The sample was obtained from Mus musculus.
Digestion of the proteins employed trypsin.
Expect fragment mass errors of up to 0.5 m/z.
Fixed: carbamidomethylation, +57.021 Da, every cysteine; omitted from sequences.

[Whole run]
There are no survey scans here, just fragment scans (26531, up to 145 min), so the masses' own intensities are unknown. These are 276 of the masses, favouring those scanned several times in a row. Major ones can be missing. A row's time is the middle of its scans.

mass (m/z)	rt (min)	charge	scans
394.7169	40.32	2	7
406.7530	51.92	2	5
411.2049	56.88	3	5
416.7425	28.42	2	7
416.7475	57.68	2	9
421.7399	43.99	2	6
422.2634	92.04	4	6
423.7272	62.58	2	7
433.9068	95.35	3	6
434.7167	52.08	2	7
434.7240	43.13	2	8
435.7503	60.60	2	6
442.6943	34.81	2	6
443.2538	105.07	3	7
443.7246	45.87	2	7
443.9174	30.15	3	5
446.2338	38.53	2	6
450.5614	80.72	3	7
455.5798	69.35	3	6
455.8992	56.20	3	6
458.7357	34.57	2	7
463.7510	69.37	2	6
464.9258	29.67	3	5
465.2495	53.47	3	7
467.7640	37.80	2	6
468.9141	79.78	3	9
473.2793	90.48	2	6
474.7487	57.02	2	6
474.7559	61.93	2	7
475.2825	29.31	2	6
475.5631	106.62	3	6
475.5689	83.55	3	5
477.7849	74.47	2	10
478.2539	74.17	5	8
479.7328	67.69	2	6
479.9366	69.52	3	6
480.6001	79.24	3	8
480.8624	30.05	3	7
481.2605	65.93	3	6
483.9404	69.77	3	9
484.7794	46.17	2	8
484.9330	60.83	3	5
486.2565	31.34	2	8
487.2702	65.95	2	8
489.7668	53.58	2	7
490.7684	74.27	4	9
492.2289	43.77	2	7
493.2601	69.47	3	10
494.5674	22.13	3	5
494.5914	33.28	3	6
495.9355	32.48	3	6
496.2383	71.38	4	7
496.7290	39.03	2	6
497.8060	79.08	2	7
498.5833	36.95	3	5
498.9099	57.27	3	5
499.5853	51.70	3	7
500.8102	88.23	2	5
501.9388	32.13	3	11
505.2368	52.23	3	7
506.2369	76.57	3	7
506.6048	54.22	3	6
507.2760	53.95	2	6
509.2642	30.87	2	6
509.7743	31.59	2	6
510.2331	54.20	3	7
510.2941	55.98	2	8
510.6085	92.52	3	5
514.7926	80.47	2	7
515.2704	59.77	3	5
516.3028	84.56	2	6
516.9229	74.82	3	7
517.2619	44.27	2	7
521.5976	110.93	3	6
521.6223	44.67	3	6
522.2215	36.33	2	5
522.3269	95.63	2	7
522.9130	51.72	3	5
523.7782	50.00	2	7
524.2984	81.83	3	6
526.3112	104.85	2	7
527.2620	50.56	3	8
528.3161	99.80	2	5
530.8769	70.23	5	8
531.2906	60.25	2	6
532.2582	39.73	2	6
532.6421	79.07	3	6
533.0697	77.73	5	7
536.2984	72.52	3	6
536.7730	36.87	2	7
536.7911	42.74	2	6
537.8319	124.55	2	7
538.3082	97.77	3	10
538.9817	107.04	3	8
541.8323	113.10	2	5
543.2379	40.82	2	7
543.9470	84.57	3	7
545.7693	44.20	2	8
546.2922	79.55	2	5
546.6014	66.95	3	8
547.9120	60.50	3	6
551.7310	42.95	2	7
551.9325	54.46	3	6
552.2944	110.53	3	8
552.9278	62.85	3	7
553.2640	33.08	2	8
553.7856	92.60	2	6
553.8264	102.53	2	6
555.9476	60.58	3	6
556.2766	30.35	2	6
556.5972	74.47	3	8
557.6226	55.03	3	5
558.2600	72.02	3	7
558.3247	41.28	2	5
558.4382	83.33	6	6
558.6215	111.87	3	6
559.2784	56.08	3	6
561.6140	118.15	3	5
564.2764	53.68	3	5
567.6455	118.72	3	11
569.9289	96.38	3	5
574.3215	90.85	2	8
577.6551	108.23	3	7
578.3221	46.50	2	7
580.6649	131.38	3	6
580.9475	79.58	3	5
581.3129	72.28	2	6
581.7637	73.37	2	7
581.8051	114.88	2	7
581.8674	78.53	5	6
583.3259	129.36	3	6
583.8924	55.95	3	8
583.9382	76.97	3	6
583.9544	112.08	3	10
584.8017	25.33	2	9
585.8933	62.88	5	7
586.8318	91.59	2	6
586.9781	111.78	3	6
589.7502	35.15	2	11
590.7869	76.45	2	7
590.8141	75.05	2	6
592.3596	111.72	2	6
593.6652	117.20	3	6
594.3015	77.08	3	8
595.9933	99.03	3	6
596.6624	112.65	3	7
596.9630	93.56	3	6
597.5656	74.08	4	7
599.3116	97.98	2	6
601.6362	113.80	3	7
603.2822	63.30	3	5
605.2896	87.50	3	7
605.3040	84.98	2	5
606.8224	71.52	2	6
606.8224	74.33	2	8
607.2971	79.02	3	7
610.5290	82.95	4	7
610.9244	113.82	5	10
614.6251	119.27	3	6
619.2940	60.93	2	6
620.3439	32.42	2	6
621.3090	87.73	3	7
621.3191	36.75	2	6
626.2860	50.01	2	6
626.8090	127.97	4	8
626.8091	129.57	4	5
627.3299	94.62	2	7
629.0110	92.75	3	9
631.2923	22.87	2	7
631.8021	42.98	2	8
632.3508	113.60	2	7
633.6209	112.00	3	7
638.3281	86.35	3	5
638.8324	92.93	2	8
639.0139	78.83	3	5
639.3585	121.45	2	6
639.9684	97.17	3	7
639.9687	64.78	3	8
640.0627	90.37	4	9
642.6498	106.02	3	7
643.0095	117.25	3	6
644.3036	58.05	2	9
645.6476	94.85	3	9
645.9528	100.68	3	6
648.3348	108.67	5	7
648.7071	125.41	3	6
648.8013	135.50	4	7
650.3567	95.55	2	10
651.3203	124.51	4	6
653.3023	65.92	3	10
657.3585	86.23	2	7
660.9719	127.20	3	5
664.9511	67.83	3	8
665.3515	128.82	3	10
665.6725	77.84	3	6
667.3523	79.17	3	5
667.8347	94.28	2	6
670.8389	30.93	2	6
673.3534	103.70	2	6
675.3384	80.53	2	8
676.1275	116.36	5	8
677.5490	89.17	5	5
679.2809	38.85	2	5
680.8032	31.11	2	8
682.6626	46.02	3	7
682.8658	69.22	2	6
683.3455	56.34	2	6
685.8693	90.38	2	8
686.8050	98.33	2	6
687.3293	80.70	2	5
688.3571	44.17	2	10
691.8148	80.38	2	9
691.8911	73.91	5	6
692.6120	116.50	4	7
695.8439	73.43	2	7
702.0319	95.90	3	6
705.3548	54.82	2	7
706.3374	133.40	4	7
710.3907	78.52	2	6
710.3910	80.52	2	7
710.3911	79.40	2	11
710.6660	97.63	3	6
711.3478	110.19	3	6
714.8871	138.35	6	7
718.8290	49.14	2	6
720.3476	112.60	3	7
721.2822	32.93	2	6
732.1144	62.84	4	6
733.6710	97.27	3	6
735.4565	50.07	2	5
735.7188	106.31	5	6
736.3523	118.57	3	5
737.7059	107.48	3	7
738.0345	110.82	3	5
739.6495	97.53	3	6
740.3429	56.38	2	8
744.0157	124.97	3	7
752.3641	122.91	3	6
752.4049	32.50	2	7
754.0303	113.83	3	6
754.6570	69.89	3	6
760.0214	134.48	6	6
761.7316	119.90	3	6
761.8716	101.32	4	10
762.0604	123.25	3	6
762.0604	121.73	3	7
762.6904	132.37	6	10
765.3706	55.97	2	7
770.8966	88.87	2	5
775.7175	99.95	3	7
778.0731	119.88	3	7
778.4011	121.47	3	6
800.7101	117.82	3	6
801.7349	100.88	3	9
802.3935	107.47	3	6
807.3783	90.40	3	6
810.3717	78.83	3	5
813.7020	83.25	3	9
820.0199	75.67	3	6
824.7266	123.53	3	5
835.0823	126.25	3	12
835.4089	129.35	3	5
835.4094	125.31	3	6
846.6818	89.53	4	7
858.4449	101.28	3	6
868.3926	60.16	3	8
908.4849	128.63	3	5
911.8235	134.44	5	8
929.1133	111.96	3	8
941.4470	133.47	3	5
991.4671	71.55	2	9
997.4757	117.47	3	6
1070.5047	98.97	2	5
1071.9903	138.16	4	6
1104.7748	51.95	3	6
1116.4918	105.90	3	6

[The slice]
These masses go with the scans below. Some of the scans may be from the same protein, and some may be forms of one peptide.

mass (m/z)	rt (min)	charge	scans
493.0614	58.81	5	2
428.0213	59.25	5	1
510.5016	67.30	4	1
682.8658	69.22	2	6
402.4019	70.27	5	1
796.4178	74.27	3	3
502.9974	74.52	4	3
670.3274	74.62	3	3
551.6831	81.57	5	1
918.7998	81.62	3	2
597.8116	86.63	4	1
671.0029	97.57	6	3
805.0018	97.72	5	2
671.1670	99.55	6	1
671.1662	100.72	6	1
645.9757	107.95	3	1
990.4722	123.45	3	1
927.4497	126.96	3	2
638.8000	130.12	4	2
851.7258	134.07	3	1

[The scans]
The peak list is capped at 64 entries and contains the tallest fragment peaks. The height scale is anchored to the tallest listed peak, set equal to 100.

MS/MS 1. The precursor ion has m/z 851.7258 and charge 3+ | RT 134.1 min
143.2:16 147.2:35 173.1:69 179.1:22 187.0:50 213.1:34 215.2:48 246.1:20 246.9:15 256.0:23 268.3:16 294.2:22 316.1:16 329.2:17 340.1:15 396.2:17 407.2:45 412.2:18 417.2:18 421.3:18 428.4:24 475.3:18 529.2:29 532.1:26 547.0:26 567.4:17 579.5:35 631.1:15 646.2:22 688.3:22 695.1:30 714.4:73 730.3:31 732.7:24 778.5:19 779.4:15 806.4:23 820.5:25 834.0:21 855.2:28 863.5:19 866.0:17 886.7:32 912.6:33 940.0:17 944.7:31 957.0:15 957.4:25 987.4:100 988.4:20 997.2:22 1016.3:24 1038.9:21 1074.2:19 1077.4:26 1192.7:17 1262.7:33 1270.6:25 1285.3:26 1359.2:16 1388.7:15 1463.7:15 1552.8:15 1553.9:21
Assigned peaks: 143.2 [a2] | 147.2 [y1] | 294.2 [y2] | 407.2 [y3] | 567.4 [y4] | 695.1 [b14-H2O^2 or y12-H2O^2] | 714.4 [y5] | 732.7 [y13^2] | 886.7 [y7] | 987.4 [y8] | 988.4 [y8+i] | 1074.2 [b20^2] | 1262.7 [y10] | 1388.7 [b14-H2O or y12-H2O] | 1463.7 [y13]
Best hit: AVLTSQETLFGGSDCTGN[Deamidated]FCLFK (probable)
From: Serotransferrin (Tf, Q921I1)

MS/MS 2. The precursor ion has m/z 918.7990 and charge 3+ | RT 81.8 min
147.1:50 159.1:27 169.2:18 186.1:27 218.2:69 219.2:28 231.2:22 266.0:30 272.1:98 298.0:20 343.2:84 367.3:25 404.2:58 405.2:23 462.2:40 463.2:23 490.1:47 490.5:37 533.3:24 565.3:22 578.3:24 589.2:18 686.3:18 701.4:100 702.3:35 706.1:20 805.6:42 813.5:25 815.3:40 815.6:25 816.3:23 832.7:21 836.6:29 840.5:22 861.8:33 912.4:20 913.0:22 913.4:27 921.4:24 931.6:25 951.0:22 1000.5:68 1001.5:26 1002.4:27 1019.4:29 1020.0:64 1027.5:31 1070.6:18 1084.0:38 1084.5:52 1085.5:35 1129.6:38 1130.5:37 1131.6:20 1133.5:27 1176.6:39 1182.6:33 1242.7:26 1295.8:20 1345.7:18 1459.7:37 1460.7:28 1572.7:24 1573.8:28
Assigned peaks: 147.1 [y1] | 159.1 [immonium W] | 218.2 [y2] | 272.1 [b3] | 343.2 [b4] | 404.2 [y3] | 490.1 [b5] | 533.3 [y4] | 565.3 [y10^2] | 589.2 [b6] | 701.4 [y6] | 702.3 [y6+i] | 706.1 [b13^2] | 813.5 [b15^2] | 815.3 [y7] | 836.6 [y15^2] | 861.8 [y23^3] | 913.0 [precursor-H2O^3] | 951.0 [y17^2] | 1000.5 [y9] | 1001.5 [y9+i] | 1019.4 [y18^2] | 1027.5 [b19^2] | 1084.0 [y19^2] | 1129.6 [y10] | 1133.5 [y20^2] | 1182.6 [b11] | 1295.8 [b12] | 1459.7 [y13] | 1460.7 [y13+i] | 1572.7 [y14] | 1573.8 [y14+i]
Best hit: GDVAFVKHQTVLDNTEGKNPAEWAK (secure)
From: Serotransferrin (Tf, Q921I1)

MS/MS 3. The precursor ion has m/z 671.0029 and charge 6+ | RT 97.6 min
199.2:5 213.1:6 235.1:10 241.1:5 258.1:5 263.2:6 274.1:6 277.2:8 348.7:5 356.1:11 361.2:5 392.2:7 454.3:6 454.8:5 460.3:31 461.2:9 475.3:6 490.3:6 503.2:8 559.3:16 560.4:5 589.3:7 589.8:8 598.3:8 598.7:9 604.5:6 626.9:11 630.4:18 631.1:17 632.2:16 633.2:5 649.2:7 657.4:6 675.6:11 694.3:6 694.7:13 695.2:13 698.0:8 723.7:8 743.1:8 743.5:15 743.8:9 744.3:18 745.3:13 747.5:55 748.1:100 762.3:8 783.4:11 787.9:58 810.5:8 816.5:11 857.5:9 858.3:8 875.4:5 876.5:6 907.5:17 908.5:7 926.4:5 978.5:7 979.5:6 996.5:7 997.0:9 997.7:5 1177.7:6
Assigned peaks: 241.1 [b2-NH3] | 258.1 [b2] | 348.7 [y6^2] | 356.1 [b3-NH3] | 361.2 [y3] | 454.3 [y8^2] | 460.3 [y4] | 461.2 [y4+i] | 503.2 [b4-NH3] | 559.3 [y5] | 560.4 [y5+i] | 589.3 [y11^2] | 631.1 [b5-H2O] | 649.2 [b5] | 744.3 [b6-H2O] | 762.3 [b6] | 783.4 [b20^3] | 810.5 [y7] | 857.5 [b7-H2O] | 875.4 [b7] | 907.5 [y8] | 908.5 [y8+i] | 978.5 [y9] | 1177.7 [y11]
Best hit: QEDFELLCPDGTRKPVKDFASCHLAQAPNHVVVSR (probable)
From: Serotransferrin (Tf, Q921I1)

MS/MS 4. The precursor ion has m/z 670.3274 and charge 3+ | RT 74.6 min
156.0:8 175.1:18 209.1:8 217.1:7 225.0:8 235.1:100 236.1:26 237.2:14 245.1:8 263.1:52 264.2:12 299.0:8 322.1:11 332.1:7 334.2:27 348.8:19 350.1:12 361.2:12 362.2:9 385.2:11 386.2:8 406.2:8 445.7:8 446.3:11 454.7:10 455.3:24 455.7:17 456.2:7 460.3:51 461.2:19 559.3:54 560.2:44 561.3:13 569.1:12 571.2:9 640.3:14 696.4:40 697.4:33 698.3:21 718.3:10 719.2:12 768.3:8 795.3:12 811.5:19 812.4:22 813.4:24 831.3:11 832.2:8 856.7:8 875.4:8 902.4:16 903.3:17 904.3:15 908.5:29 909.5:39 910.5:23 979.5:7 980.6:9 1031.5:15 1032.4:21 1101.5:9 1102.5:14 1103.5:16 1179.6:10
Relative to scan 3, the neutral mass is about 2012.01 Da lighter. Recurring here: scan 3's y3, y4, y5, y6^2 and y8^2.
Assigned peaks: 175.1 [y1] | 235.1 [a2] | 263.1 [b2] | 334.2 [b3] | 348.8 [y6^2] | 361.2 [y3] | 406.2 [y7^2] | 454.7 [y8^2] | 460.3 [y4] | 461.2 [y4+i] | 559.3 [y5] | 696.4 [y6] | 718.3 [b6] | 795.3 [y14^2] | 811.5 [y7] | 813.4 [b7-H2O] | 831.3 [b7] | 902.4 [b8] | 908.5 [y8] | 979.5 [y9] | 1101.5 [b10]
Best hit: DFASCHLAQAPN[Deamidated]HVVVSR (probable)
From: Serotransferrin (Tf, Q921I1)

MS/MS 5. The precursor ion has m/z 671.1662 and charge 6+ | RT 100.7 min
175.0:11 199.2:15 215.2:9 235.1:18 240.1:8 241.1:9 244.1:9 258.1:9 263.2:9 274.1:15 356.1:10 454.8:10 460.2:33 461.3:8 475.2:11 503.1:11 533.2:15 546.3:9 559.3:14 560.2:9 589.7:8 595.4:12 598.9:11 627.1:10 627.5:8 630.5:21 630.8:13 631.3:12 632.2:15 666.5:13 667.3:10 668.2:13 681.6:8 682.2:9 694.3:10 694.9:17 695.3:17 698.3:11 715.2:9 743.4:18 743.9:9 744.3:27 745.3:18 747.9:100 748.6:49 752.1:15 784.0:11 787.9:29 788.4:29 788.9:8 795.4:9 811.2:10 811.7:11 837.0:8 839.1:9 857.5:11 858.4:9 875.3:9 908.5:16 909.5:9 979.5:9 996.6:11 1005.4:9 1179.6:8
Against scan 3, this peptide measures about 0.98 Da heavier. Recurring here: scan 3's b2, b7, y4, y5 and y8^2.
Assigned peaks: 175.0 [y1] | 240.1 [b2-H2O] | 244.1 [y2-H2O] | 258.1 [b2] | 356.1 [b3-NH3] | 454.8 [y8^2] | 460.2 [y4] | 461.3 [y4+i] | 503.1 [b4-NH3] | 559.3 [y5] | 632.2 [b5-NH3 or y17^3] | 668.2 [precursor-H2O^6] | 744.3 [b6-H2O] | 811.2 [y7] | 875.3 [b7] | 908.5 [y8] | 909.5 [y8+i] | 979.5 [y9]
Best hit: QEDFELLCPDGTRKPVKDFASCHLAQAPN[Deamidated]HVVVSR (favoured)
From: Serotransferrin (Tf, Q921I1), if the peptide is right

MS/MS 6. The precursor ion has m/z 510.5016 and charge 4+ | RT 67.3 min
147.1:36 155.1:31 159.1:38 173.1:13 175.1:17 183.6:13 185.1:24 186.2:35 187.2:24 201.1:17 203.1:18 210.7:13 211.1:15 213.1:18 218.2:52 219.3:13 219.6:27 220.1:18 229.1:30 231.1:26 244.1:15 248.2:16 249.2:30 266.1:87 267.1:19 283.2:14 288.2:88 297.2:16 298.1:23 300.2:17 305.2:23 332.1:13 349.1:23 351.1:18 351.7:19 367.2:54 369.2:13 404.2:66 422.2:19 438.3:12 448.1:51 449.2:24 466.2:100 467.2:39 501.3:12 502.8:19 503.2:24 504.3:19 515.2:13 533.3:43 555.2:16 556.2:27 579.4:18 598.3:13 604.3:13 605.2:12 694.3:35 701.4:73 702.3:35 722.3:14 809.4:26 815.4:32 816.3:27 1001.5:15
Relative to scan 2, the neutral mass is about 715.40 Da lighter. Recurring here: that scan's y1, y2, y3, y4 and y6.
Assigned peaks: 147.1 [y1] | 159.1 [immonium W] | 218.2 [y2] | 248.2 [b2-H2O] | 266.1 [b2] | 349.1 [b3-H2O] | 367.2 [b3] | 404.2 [y3] | 438.3 [a4] | 466.2 [b4] | 467.2 [b4+i] | 501.3 [y9^2] | 533.3 [y4] | 579.4 [b5] | 604.3 [y5] | 694.3 [b6] | 701.4 [y6] | 702.3 [y6+i] | 809.4 [b15-H2O^2] | 1001.5 [y9]
Best hit: HQTVLDNTEGKN[Deamidated]PAEWAK (favoured) or HQTVLDN[Deamidated]TEGKNPAEWAK (outside chance)
The site of the modification is ambiguous.
From: Serotransferrin (Tf, Q921I1)

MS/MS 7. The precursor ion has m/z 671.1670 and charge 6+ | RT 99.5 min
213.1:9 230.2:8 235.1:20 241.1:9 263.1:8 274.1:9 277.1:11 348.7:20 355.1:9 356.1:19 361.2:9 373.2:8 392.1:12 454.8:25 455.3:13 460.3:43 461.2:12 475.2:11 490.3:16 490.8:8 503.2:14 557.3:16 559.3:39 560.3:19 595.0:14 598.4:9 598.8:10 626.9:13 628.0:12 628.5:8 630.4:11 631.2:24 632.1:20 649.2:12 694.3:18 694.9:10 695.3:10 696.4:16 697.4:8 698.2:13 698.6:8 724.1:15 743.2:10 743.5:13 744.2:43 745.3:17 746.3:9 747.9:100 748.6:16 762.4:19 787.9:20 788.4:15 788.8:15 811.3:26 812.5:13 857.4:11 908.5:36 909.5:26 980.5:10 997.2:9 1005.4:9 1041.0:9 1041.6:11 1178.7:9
Relative to scan 3, the neutral mass is about 0.98 Da heavier. Shared peaks include that scan's b5, b6, y3, y4, y5 and y6^2.
Assigned peaks: 241.1 [b2-NH3] | 348.7 [y6^2] | 355.1 [b3-H2O] | 356.1 [b3-NH3] | 361.2 [y3] | 373.2 [b3] | 454.8 [y8^2] | 460.3 [y4] | 461.2 [y4+i] | 490.3 [y9^2] | 503.2 [b4-NH3] | 559.3 [y5] | 560.3 [y5+i] | 631.2 [b5-H2O] | 649.2 [b5] | 696.4 [y6] | 697.4 [y6+i] | 744.2 [b6-H2O] | 762.4 [b6] | 811.3 [y7] | 812.5 [y7+i] | 857.4 [b7-H2O] | 908.5 [y8] | 909.5 [y8+i] | 1178.7 [y11]
Best hit: QEDFELLCPDGTRKPVKDFASCHLAQAPN[Deamidated]HVVVSR (probable)
From: Serotransferrin (Tf, Q921I1)

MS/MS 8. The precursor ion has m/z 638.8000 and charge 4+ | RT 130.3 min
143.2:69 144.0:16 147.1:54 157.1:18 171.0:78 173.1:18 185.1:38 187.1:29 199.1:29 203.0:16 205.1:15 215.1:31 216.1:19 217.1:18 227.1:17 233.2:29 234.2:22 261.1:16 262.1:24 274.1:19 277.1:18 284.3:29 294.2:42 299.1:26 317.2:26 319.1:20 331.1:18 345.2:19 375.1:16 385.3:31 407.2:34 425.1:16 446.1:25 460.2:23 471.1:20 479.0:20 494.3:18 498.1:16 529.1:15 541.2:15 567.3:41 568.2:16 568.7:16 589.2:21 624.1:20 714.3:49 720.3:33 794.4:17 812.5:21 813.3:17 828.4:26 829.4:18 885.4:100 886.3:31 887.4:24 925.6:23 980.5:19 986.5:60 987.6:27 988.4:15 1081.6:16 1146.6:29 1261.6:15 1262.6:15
Relative to scan 1, this peptide measures about 0.98 Da lighter. The peaks in common include scan 1's y1, y2, y3, y4 and y5.
Assigned peaks: 143.2 [a2] | 147.1 [y1] | 171.0 [b2] | 277.1 [y2-NH3] | 284.3 [b3 or y4^2] | 294.2 [y2] | 385.3 [b4] | 407.2 [y3] | 567.3 [y4] | 568.2 [y4+i] | 714.3 [y5] | 812.5 [b8-H2O] | 828.4 [y6] | 829.4 [y6+i] | 885.4 [y7] | 886.3 [y7+i] | 925.6 [b9-H2O] | 986.5 [y8] | 987.6 [y8+i] | 1146.6 [y9] | 1261.6 [y10]
Best hit: AVLTSQETLFGGSDCTGNFCLFK (secure)
From: Serotransferrin (Tf, Q921I1)

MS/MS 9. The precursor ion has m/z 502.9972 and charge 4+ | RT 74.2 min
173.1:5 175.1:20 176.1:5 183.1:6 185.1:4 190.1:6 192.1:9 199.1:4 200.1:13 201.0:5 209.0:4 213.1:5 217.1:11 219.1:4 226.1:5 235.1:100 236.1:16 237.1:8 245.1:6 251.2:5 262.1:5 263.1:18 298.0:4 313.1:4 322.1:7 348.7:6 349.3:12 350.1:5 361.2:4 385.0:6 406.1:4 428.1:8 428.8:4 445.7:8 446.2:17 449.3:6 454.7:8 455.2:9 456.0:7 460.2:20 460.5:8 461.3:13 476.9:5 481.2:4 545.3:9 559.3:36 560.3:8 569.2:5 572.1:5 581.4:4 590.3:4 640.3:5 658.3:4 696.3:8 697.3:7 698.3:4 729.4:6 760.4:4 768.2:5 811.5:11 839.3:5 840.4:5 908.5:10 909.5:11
Same neutral mass as scan 4, at another charge and at about the same time. Recurring here: scan 4's b2, y1, y3, y4, y5, y7 and y8.
Assigned peaks: 175.1 [y1] | 235.1 [a2] | 262.1 [y2] | 263.1 [b2] | 361.2 [y3] | 455.2 [y8^2] | 460.2 [y4] | 545.3 [y10-H2O^2] | 559.3 [y5] | 560.3 [y5+i] | 811.5 [y7] | 908.5 [y8]
Best hit: DFASCHLAQAPN[Deamidated]HVVVSR (probable)
From: Serotransferrin (Tf, Q921I1)

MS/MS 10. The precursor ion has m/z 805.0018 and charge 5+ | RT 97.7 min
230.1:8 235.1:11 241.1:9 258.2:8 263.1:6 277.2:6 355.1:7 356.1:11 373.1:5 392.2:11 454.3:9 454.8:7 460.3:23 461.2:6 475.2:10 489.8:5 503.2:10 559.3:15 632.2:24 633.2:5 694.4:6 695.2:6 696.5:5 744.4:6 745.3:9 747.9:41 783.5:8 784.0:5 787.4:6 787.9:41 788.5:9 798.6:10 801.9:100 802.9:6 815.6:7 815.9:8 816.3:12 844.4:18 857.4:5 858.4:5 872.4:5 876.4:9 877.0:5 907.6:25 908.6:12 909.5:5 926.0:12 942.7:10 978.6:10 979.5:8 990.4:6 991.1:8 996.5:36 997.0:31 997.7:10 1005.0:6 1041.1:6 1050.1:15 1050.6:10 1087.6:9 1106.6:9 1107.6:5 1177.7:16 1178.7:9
Same neutral mass as scan 3, at another charge and at about the same time. The peaks in common include scan 3's b2, y4, y5, y8, y8^2, y9 and y11.
Assigned peaks: 230.1 [a2] | 241.1 [b2-NH3] | 258.2 [b2] | 355.1 [b3-H2O] | 356.1 [b3-NH3] | 373.1 [b3] | 454.3 [y8^2] | 460.3 [y4] | 461.2 [y4+i] | 489.8 [y9^2] | 503.2 [b4-NH3] | 559.3 [y5] | 696.5 [y6] | 744.4 [b6-H2O] | 745.3 [b6-NH3] | 857.4 [b7-H2O] | 858.4 [b7-NH3] | 907.6 [y8] | 908.6 [y8+i] | 978.6 [y9] | 979.5 [y9+i] | 996.5 [y27^3] | 1087.6 [y29^3] | 1106.6 [y10] | 1107.6 [y10+i] | 1177.7 [y11] | 1178.7 [y11+i]
Best hit: QEDFELLCPDGTRKPVKDFASCHLAQAPNHVVVSR (probable)
From: Serotransferrin (Tf, Q921I1)

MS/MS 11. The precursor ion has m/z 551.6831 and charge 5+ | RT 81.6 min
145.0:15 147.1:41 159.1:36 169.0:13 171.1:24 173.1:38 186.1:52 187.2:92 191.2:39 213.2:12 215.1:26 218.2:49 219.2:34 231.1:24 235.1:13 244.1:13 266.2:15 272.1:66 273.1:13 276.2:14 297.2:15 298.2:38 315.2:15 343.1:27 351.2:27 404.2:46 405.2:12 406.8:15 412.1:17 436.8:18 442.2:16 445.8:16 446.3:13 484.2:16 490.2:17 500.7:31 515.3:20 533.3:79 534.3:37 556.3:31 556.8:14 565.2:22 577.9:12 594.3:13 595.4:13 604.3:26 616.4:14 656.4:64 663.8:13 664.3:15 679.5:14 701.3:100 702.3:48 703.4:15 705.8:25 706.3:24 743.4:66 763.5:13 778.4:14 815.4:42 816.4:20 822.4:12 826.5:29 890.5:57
Same neutral mass as scan 2, in a different charge state and at about the same time. The peaks in common include scan 2's b13^2, y1, y2, y3, y4, y6, y7 and y10^2.
Assigned peaks: 145.0 [a2] | 147.1 [y1] | 159.1 [immonium W] | 173.1 [b2] | 218.2 [y2] | 244.1 [a3] | 272.1 [b3] | 315.2 [a4] | 343.1 [b4] | 351.2 [y6^2] | 404.2 [y3] | 405.2 [y3+i] | 490.2 [b5] | 515.3 [y4-H2O] | 533.3 [y4] | 534.3 [y4+i] | 565.2 [y10^2] | 604.3 [y5] | 701.3 [y6] | 702.3 [y6+i] | 705.8 [b13^2] | 815.4 [y7] | 816.4 [y7+i] | 826.5 [a8]
Best hit: GDVAFVKHQTVLDNTEGKNPAEWAK (secure)
From: Serotransferrin (Tf, Q921I1)

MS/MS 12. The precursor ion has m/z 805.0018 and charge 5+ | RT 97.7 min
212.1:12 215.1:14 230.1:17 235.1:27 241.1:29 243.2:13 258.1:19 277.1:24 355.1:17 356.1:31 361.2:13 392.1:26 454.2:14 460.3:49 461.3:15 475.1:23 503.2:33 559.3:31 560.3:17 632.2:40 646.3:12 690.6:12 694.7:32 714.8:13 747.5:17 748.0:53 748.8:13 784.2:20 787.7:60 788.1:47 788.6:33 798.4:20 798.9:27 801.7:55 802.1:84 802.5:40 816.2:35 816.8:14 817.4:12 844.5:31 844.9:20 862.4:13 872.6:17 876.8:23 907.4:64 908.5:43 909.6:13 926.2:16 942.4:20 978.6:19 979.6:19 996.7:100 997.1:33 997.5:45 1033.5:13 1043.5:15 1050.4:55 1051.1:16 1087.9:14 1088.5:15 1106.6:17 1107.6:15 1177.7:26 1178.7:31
The same precursor as scan 10 and at about the same time. Recurring here: that scan's b2, y4, y5, y8, y8^2, y9, y10 and y11.
Assigned peaks: 230.1 [a2] | 241.1 [b2-NH3] | 258.1 [b2] | 355.1 [b3-H2O] | 361.2 [y3] | 454.2 [y8^2] | 460.3 [y4] | 461.3 [y4+i] | 559.3 [y5] | 801.7 [precursor-H2O^5] | 907.4 [y8] | 908.5 [y8+i] | 978.6 [y9] | 1088.5 [y10-H2O] | 1106.6 [y10] | 1107.6 [y10+i] | 1177.7 [y11]
Best hit: QEDFELLCPDGTRKPVKDFASCHLAQAPNHVVVSR (probable)
From: Serotransferrin (Tf, Q921I1)

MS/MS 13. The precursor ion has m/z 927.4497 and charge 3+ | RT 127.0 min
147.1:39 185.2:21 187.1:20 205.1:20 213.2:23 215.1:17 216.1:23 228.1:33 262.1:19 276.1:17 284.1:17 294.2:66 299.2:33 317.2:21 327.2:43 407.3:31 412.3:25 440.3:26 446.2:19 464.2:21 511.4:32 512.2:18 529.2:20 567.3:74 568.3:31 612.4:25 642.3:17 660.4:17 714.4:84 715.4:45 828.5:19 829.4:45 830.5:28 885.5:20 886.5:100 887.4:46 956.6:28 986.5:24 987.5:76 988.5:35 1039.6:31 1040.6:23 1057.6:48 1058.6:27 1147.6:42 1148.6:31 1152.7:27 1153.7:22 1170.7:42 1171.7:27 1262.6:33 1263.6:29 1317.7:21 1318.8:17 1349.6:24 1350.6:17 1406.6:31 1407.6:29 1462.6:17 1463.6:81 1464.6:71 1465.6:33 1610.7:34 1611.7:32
Relative to scan 1, the neutral mass is about 227.17 Da heavier. The peaks in common include that scan's y2, y3, y4, y5, y7, y8, y10 and y13.
Assigned peaks: 147.1 [y1] | 228.1 [b2] | 276.1 [y2-H2O] | 284.1 [y4^2] | 294.2 [y2] | 299.2 [b3] | 407.3 [y3] | 511.4 [b5] | 529.2 [b10^2] | 567.3 [y4] | 568.3 [y4+i] | 612.4 [b6] | 714.4 [y5] | 715.4 [y5+i] | 829.4 [y6] | 830.5 [y6+i] | 886.5 [y7] | 887.4 [y7+i] | 956.6 [b9] | 987.5 [y8] | 988.5 [y8+i] | 1039.6 [b10-H2O] | 1057.6 [b10] | 1058.6 [b10+i] | 1147.6 [y9] | 1148.6 [y9+i] | 1152.7 [b11-H2O] | 1170.7 [b11] | 1171.7 [b11+i] | 1262.6 [y10] | 1263.6 [y10+i] | 1317.7 [b12 or b24^2] | 1349.6 [y11] | 1350.6 [y11+i] | 1406.6 [y12] | 1407.6 [y12+i] | 1463.6 [y13] | 1464.6 [y13+i] | 1610.7 [y14] | 1611.7 [y14+i]
Best hit: VKAVLTSQETLFGGSDCTGN[Deamidated]FCLFK (probable)
From: Serotransferrin (Tf, Q921I1)

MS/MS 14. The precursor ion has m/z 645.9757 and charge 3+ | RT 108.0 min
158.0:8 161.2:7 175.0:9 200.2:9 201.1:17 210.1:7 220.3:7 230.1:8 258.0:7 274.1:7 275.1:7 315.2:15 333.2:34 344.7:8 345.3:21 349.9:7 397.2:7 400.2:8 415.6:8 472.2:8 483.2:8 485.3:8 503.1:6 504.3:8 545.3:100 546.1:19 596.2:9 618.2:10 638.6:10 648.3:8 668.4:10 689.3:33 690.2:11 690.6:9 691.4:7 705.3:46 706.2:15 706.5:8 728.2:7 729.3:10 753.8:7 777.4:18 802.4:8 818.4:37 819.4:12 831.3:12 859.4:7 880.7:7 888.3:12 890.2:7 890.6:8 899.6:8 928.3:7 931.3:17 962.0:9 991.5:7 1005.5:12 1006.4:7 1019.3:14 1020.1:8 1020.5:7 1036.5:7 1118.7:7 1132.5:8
Assigned peaks: 175.0 [y1] | 201.1 [a2] | 315.2 [y3-H2O] | 333.2 [y3] | 485.3 [b4] | 545.3 [y5] | 546.1 [y5+i] | 596.2 [b5-H2O or y10-NH3^2] | 705.3 [y6] | 706.2 [y6+i] | 729.3 [b6] | 802.4 [b13^2] | 818.4 [y7] | 819.4 [y7+i] | 831.3 [b14^2] | 859.4 [b7-NH3] | 931.3 [y8] | 1005.5 [b8] | 1006.4 [b8+i] | 1118.7 [b9]
Best hit: N[Deamidated]LKQEDFELLCPDGTR (uncertain) or NLKQ[Deamidated]EDFELLCPDGTR (outside chance)
The site of the modification is ambiguous.
From: Serotransferrin (Tf, Q921I1)

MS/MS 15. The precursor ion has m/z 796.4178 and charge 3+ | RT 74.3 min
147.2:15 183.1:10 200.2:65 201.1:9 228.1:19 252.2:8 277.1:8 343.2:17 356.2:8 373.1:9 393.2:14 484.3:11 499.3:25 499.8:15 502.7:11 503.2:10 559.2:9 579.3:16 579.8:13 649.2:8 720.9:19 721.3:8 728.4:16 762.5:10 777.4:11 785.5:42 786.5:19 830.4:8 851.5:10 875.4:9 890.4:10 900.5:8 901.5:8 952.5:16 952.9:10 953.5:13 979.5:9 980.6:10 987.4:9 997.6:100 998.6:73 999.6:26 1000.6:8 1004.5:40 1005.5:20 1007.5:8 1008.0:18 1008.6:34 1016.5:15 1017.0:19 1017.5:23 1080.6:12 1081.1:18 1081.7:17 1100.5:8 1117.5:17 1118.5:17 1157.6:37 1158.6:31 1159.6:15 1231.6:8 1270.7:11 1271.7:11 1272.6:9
Assigned peaks: 147.2 [y1] | 200.2 [a2] | 228.1 [b2] | 343.2 [y3] | 356.2 [b3] | 484.3 [b4] | 502.7 [b8^2] | 559.2 [b9^2] | 579.3 [y10^2] | 720.9 [y18^3] | 728.4 [b6 or y6] | 785.5 [y7] | 786.5 [y7+i] | 830.4 [b14^2 or y14^2] | 875.4 [b7] | 900.5 [y8] | 952.5 [y16^2] | 979.5 [y9-H2O] | 980.6 [y9-NH3] | 987.4 [b8-NH3] | 997.6 [y9] | 998.6 [y9+i] | 1004.5 [b8] | 1005.5 [b8+i] | 1007.5 [y17-H2O^2] | 1017.0 [y17^2] | 1080.6 [y18^2] | 1100.5 [b9-NH3] | 1117.5 [b9] | 1157.6 [y10] | 1158.6 [y10+i] | 1270.7 [y11] | 1271.7 [y11+i]
Best hit: NLKQEDFELLCPDGTRKPVK (secure)
From: Serotransferrin (Tf, Q921I1)

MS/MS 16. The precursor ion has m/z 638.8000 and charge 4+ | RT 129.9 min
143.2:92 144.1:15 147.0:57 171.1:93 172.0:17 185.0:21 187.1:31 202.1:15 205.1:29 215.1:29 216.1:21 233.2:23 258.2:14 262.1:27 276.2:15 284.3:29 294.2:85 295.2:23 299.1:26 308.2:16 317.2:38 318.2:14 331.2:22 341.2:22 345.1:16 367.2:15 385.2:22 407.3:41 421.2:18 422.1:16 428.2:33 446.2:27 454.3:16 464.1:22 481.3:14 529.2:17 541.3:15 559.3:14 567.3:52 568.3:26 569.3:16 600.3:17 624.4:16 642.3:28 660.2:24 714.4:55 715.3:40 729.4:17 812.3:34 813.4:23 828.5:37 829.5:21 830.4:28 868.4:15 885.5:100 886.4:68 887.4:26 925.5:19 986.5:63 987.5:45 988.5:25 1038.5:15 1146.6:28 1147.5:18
Same precursor as scan 8 and at about the same time. Shared peaks include that scan's y2, y3, y4, y5, y6, y7, y8 and y9.
Assigned peaks: 143.2 [a2] | 147.0 [y1] | 171.1 [b2] | 276.2 [y2-H2O] | 284.3 [b3 or y4^2] | 294.2 [y2] | 367.2 [b4-H2O] | 385.2 [b4] | 407.3 [y3] | 454.3 [b5-H2O] | 567.3 [y4] | 600.3 [b6] | 714.4 [y5] | 729.4 [b7] | 828.5 [y6] | 829.5 [y6+i] | 830.4 [b8] | 868.4 [y7-NH3] | 885.5 [y7] | 886.4 [y7+i] | 925.5 [b9-H2O] | 986.5 [y8] | 987.5 [y8+i] | 1146.6 [y9]
Best hit: AVLTSQETLFGGSDCTGNFCLFK (secure)
From: Serotransferrin (Tf, Q921I1)

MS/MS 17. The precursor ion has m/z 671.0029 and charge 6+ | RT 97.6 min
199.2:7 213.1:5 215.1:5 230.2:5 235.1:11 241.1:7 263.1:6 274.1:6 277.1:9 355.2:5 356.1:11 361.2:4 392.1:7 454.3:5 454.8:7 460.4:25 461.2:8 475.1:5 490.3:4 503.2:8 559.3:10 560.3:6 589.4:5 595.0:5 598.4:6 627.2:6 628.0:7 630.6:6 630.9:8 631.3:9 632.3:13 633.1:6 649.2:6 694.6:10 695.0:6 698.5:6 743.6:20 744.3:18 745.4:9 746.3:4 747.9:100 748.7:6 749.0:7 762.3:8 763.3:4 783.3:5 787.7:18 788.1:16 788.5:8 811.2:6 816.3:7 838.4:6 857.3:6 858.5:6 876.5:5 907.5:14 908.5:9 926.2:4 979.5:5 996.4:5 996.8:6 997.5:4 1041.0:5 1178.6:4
Same precursor as scan 3 and at about the same time. Recurring here: scan 3's b5, b6, y3, y4, y5 and y8.
Assigned peaks: 230.2 [a2] | 241.1 [b2-NH3] | 355.2 [b3-H2O] | 356.1 [b3-NH3] | 361.2 [y3] | 460.4 [y4] | 461.2 [y4+i] | 503.2 [b4-NH3] | 559.3 [y5] | 631.3 [b5-H2O] | 632.3 [b5-NH3] | 633.1 [b5-NH3+i] | 649.2 [b5] | 744.3 [b6-H2O] | 745.4 [b6-H2O+i] | 762.3 [b6] | 763.3 [b6+i] | 857.3 [b7-H2O] | 907.5 [y8] | 908.5 [y8+i]
Best hit: QEDFELLCPDGTRKPVKDFASCHLAQAPNHVVVSR (probable)
From: Serotransferrin (Tf, Q921I1)

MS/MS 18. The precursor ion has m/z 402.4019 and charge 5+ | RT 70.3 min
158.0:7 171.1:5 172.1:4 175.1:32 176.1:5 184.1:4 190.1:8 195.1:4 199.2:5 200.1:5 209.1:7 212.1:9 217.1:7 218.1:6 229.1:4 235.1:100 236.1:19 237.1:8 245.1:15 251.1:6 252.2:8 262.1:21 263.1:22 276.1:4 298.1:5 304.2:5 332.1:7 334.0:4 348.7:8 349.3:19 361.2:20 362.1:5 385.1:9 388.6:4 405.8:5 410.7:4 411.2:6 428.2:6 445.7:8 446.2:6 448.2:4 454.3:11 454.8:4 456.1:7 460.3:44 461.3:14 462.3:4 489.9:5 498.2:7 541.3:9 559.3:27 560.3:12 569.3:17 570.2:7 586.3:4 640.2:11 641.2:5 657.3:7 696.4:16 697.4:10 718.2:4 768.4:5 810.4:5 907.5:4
Compared with scan 9, the neutral mass is about 0.99 Da lighter. Shared peaks include that scan's b2, y1, y2, y3, y4 and y5.
Assigned peaks: 158.0 [y1-NH3] | 175.1 [y1] | 235.1 [a2] | 245.1 [b2-H2O or y2-NH3] | 262.1 [y2] | 263.1 [b2] | 348.7 [y6^2] | 361.2 [y3] | 362.1 [y3+i] | 405.8 [y7^2] | 454.3 [y8^2] | 460.3 [y4] | 461.3 [y4+i] | 489.9 [y9^2] | 541.3 [y5-H2O] | 559.3 [y5] | 560.3 [y5+i] | 696.4 [y6] | 697.4 [y6+i] | 718.2 [b6] | 810.4 [y7] | 907.5 [y8]
Best hit: DFASCHLAQAPNHVVVSR (secure)
From: Serotransferrin (Tf, Q921I1)

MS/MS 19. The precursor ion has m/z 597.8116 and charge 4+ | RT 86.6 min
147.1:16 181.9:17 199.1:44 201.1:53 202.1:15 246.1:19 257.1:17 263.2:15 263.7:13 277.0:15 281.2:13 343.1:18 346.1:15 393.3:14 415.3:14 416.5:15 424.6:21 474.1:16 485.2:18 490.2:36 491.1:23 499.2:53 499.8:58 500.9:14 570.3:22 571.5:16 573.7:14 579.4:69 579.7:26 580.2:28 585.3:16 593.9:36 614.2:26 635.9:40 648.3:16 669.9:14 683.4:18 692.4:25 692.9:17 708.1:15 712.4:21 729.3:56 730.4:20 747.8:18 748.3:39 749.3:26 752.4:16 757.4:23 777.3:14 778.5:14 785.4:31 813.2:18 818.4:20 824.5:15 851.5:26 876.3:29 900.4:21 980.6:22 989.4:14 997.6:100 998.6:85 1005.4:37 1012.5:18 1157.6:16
Against scan 15, this peptide measures about 0.99 Da heavier. The peaks in common include scan 15's y1, y3, y7, y8, y9, y10 and y10^2.
Assigned peaks: 147.1 [y1] | 201.1 [a2] | 246.1 [y2] | 343.1 [y3] | 393.3 [y7^2] | 485.2 [b4] | 499.8 [y9^2] | 570.3 [y10-H2O^2] | 579.4 [y10^2] | 614.2 [b5] | 635.9 [y11^2] | 692.4 [y12^2] | 729.3 [b6] | 730.4 [b6+i] | 757.4 [y13^2] | 785.4 [y7] | 876.3 [b7] | 900.4 [y8] | 997.6 [y9] | 1005.4 [b8] | 1157.6 [y10]
Best hit: N[Deamidated]LKQEDFELLCPDGTRKPVK (favoured) or NLKQ[Deamidated]EDFELLCPDGTRKPVK (outside chance)
The site of the modification is ambiguous.
From: Serotransferrin (Tf, Q921I1)

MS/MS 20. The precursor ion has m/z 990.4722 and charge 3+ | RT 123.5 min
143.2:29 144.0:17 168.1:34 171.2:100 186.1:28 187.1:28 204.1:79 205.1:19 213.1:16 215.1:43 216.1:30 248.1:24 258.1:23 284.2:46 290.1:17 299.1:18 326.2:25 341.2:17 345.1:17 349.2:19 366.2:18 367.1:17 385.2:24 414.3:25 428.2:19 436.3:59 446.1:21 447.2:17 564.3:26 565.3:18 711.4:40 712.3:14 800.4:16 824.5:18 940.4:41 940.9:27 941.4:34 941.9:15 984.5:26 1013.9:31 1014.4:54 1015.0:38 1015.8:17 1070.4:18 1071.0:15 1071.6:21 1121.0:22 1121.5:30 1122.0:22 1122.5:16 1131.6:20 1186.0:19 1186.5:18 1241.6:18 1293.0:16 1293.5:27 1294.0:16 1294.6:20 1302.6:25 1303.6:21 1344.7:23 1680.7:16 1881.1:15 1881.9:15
Relative to scan 8, the neutral mass is about 417.22 Da heavier. The peaks in common include that scan's b2 and b4. Moved by the same mass: scan 8's y1 to 564.3 (y5 here), y2 to 711.4 (y6 here), y3 to 824.5 (y7 here), y5 to 1131.6 (y9 here), y7 to 1302.6 (y11 here).
Assigned peaks: 143.2 [a2] | 171.2 [b2] | 248.1 [y2] | 284.2 [b3] | 349.2 [y3] | 385.2 [b4] | 436.3 [y4] | 564.3 [y5] | 711.4 [y6] | 824.5 [y7] | 940.4 [y17^2] | 984.5 [y8 or b19-H2O^2] | 1014.4 [y18^2] | 1070.4 [y19^2] | 1121.0 [y20^2 or b21-H2O^2] | 1131.6 [y9] | 1186.0 [y21^2] | 1293.5 [y23^2] | 1302.6 [y11] | 1303.6 [y11+i]
Best hit: AVLTSQETLFGGSDCTGNFCLFKSTTK (secure)
From: Serotransferrin (Tf, Q921I1)

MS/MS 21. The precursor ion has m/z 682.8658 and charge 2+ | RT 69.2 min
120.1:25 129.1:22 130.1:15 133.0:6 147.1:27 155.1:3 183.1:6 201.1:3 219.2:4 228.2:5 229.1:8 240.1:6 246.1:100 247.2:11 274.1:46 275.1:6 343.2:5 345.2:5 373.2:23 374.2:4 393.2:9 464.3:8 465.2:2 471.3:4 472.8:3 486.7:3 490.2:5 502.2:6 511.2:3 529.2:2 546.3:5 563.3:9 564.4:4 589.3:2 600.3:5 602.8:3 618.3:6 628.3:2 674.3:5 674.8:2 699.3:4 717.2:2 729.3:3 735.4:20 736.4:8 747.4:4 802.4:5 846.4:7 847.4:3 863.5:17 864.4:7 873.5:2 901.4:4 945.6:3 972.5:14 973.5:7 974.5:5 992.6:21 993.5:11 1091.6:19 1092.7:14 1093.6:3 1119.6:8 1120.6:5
Assigned peaks: 120.1 [immonium F] | 129.1 [y1-H2O] | 133.0 [a1] | 147.1 [y1] | 228.2 [y2-H2O] | 229.1 [y2-NH3] | 246.1 [y2 or a2] | 274.1 [b2] | 345.2 [a3] | 373.2 [b3] | 374.2 [b3+i] | 393.2 [y3] | 464.3 [y4] | 465.2 [y4+i] | 502.2 [b4] | 563.3 [y5] | 564.4 [y5+i] | 602.8 [y11^2] | 735.4 [y7] | 736.4 [y7+i] | 802.4 [b7] | 863.5 [y8] | 864.4 [y8+i] | 873.5 [a8] | 901.4 [b8] | 972.5 [b9] | 973.5 [b9+i] | 992.6 [y9] | 993.5 [y9+i] | 1091.6 [y10] | 1092.7 [y10+i] | 1119.6 [b10] | 1120.6 [b10+i]
Best hit: CLVEKGDVAFVK (secure)
From: Serotransferrin (Tf, Q921I1)

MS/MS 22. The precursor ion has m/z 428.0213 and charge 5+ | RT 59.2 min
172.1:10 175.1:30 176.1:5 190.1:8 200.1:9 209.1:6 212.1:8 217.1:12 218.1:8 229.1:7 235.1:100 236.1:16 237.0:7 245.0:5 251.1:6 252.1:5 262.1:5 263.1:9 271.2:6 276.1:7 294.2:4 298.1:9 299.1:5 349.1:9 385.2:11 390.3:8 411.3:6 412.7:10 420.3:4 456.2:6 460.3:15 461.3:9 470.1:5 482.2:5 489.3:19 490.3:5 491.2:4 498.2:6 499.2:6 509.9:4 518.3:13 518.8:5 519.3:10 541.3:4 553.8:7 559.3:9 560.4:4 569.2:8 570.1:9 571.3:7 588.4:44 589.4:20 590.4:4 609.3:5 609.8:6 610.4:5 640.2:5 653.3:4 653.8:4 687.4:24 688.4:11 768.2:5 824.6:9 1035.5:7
Relative to scan 18, the neutral mass is about 128.10 Da heavier. Recurring here: that scan's b2. Moved by the same mass: scan 18's y2 to 390.3 (y3 here), y3 to 489.3 (y4 here), y4 to 588.4 (y5 here), y5 to 687.4 (y6 here), y6 to 824.6 (y7 here).
Assigned peaks: 235.1 [a2] | 263.1 [b2] | 390.3 [y3] | 489.3 [y4] | 490.3 [y4+i] | 518.3 [y9^2] | 553.8 [y10^2] | 588.4 [y5] | 589.4 [y5+i] | 687.4 [y6] | 688.4 [y6+i] | 824.6 [y7] | 1035.5 [y9]
Best hit: DFASCHLAQAPNHVVVSRK (secure)
From: Serotransferrin (Tf, Q921I1)

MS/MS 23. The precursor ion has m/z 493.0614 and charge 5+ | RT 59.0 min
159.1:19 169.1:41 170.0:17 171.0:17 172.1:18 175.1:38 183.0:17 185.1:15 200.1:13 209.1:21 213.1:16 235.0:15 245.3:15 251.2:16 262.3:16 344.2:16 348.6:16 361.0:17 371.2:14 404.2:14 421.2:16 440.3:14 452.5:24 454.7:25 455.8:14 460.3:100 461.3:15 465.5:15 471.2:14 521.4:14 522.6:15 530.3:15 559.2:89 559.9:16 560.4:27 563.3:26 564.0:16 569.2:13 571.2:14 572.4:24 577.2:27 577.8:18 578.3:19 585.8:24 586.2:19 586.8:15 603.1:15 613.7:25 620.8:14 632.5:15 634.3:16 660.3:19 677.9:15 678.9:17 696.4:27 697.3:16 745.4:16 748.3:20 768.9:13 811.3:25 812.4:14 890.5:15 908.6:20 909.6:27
Relative to scan 4, the neutral mass is about 452.31 Da heavier. The peaks in common include that scan's y1, y3, y4, y5, y6, y7 and y8.
Assigned peaks: 175.1 [y1] | 209.1 [b2-NH3] | 262.3 [y2] | 344.2 [y3-NH3] | 361.0 [y3] | 460.3 [y4] | 461.3 [y4+i] | 559.2 [y5] | 585.8 [b10^2] | 677.9 [b12^2] | 696.4 [y6] | 697.3 [y6+i] | 811.3 [y7] | 812.4 [y7+i] | 908.6 [y8]
Best hit: KPVKDFASCHLAQAPN[Deamidated]HVVVSR (probable)
From: Serotransferrin (Tf, Q921I1)

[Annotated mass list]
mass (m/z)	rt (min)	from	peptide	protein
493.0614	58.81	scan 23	KPVKDFASCHLAQAPN[Deamidated]HVVVSR	Tf
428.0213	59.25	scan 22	DFASCHLAQAPNHVVVSRK	Tf
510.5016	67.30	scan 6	HQTVLDNTEGKN[Deamidated]PAEWAK (site uncertain)	Tf
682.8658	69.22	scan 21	CLVEKGDVAFVK	Tf
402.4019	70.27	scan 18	DFASCHLAQAPNHVVVSR	Tf
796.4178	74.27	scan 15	NLKQEDFELLCPDGTRKPVK	Tf
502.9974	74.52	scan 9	DFASCHLAQAPN[Deamidated]HVVVSR	Tf
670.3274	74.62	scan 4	DFASCHLAQAPN[Deamidated]HVVVSR	Tf
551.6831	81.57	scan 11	GDVAFVKHQTVLDNTEGKNPAEWAK	Tf
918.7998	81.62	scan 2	GDVAFVKHQTVLDNTEGKNPAEWAK	Tf
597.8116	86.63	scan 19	N[Deamidated]LKQEDFELLCPDGTRKPVK (site uncertain)	Tf
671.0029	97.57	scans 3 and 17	QEDFELLCPDGTRKPVKDFASCHLAQAPNHVVVSR	Tf
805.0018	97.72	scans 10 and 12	QEDFELLCPDGTRKPVKDFASCHLAQAPNHVVVSR	Tf
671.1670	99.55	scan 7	QEDFELLCPDGTRKPVKDFASCHLAQAPN[Deamidated]HVVVSR	Tf
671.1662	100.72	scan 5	QEDFELLCPDGTRKPVKDFASCHLAQAPN[Deamidated]HVVVSR (uncertain)	Tf, if the peptide is right
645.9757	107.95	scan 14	N[Deamidated]LKQEDFELLCPDGTR (site uncertain)	Tf
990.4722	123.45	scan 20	AVLTSQETLFGGSDCTGNFCLFKSTTK	Tf
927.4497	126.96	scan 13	VKAVLTSQETLFGGSDCTGN[Deamidated]FCLFK	Tf
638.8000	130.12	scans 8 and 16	AVLTSQETLFGGSDCTGNFCLFK	Tf
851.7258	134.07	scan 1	AVLTSQETLFGGSDCTGN[Deamidated]FCLFK	Tf

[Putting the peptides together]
- Scans 1, 2, 3, 4, 6, 7, 8, 9, 10, 11, 12, 13, 14, 15, 16, 17, 18, 19, 20, 21, 22 and 23: 12 peptides of Serotransferrin (Tf, Q921I1). These scans cover residues 543-611 and 617-645 of its 697 residues. Scan 5 may belong here too.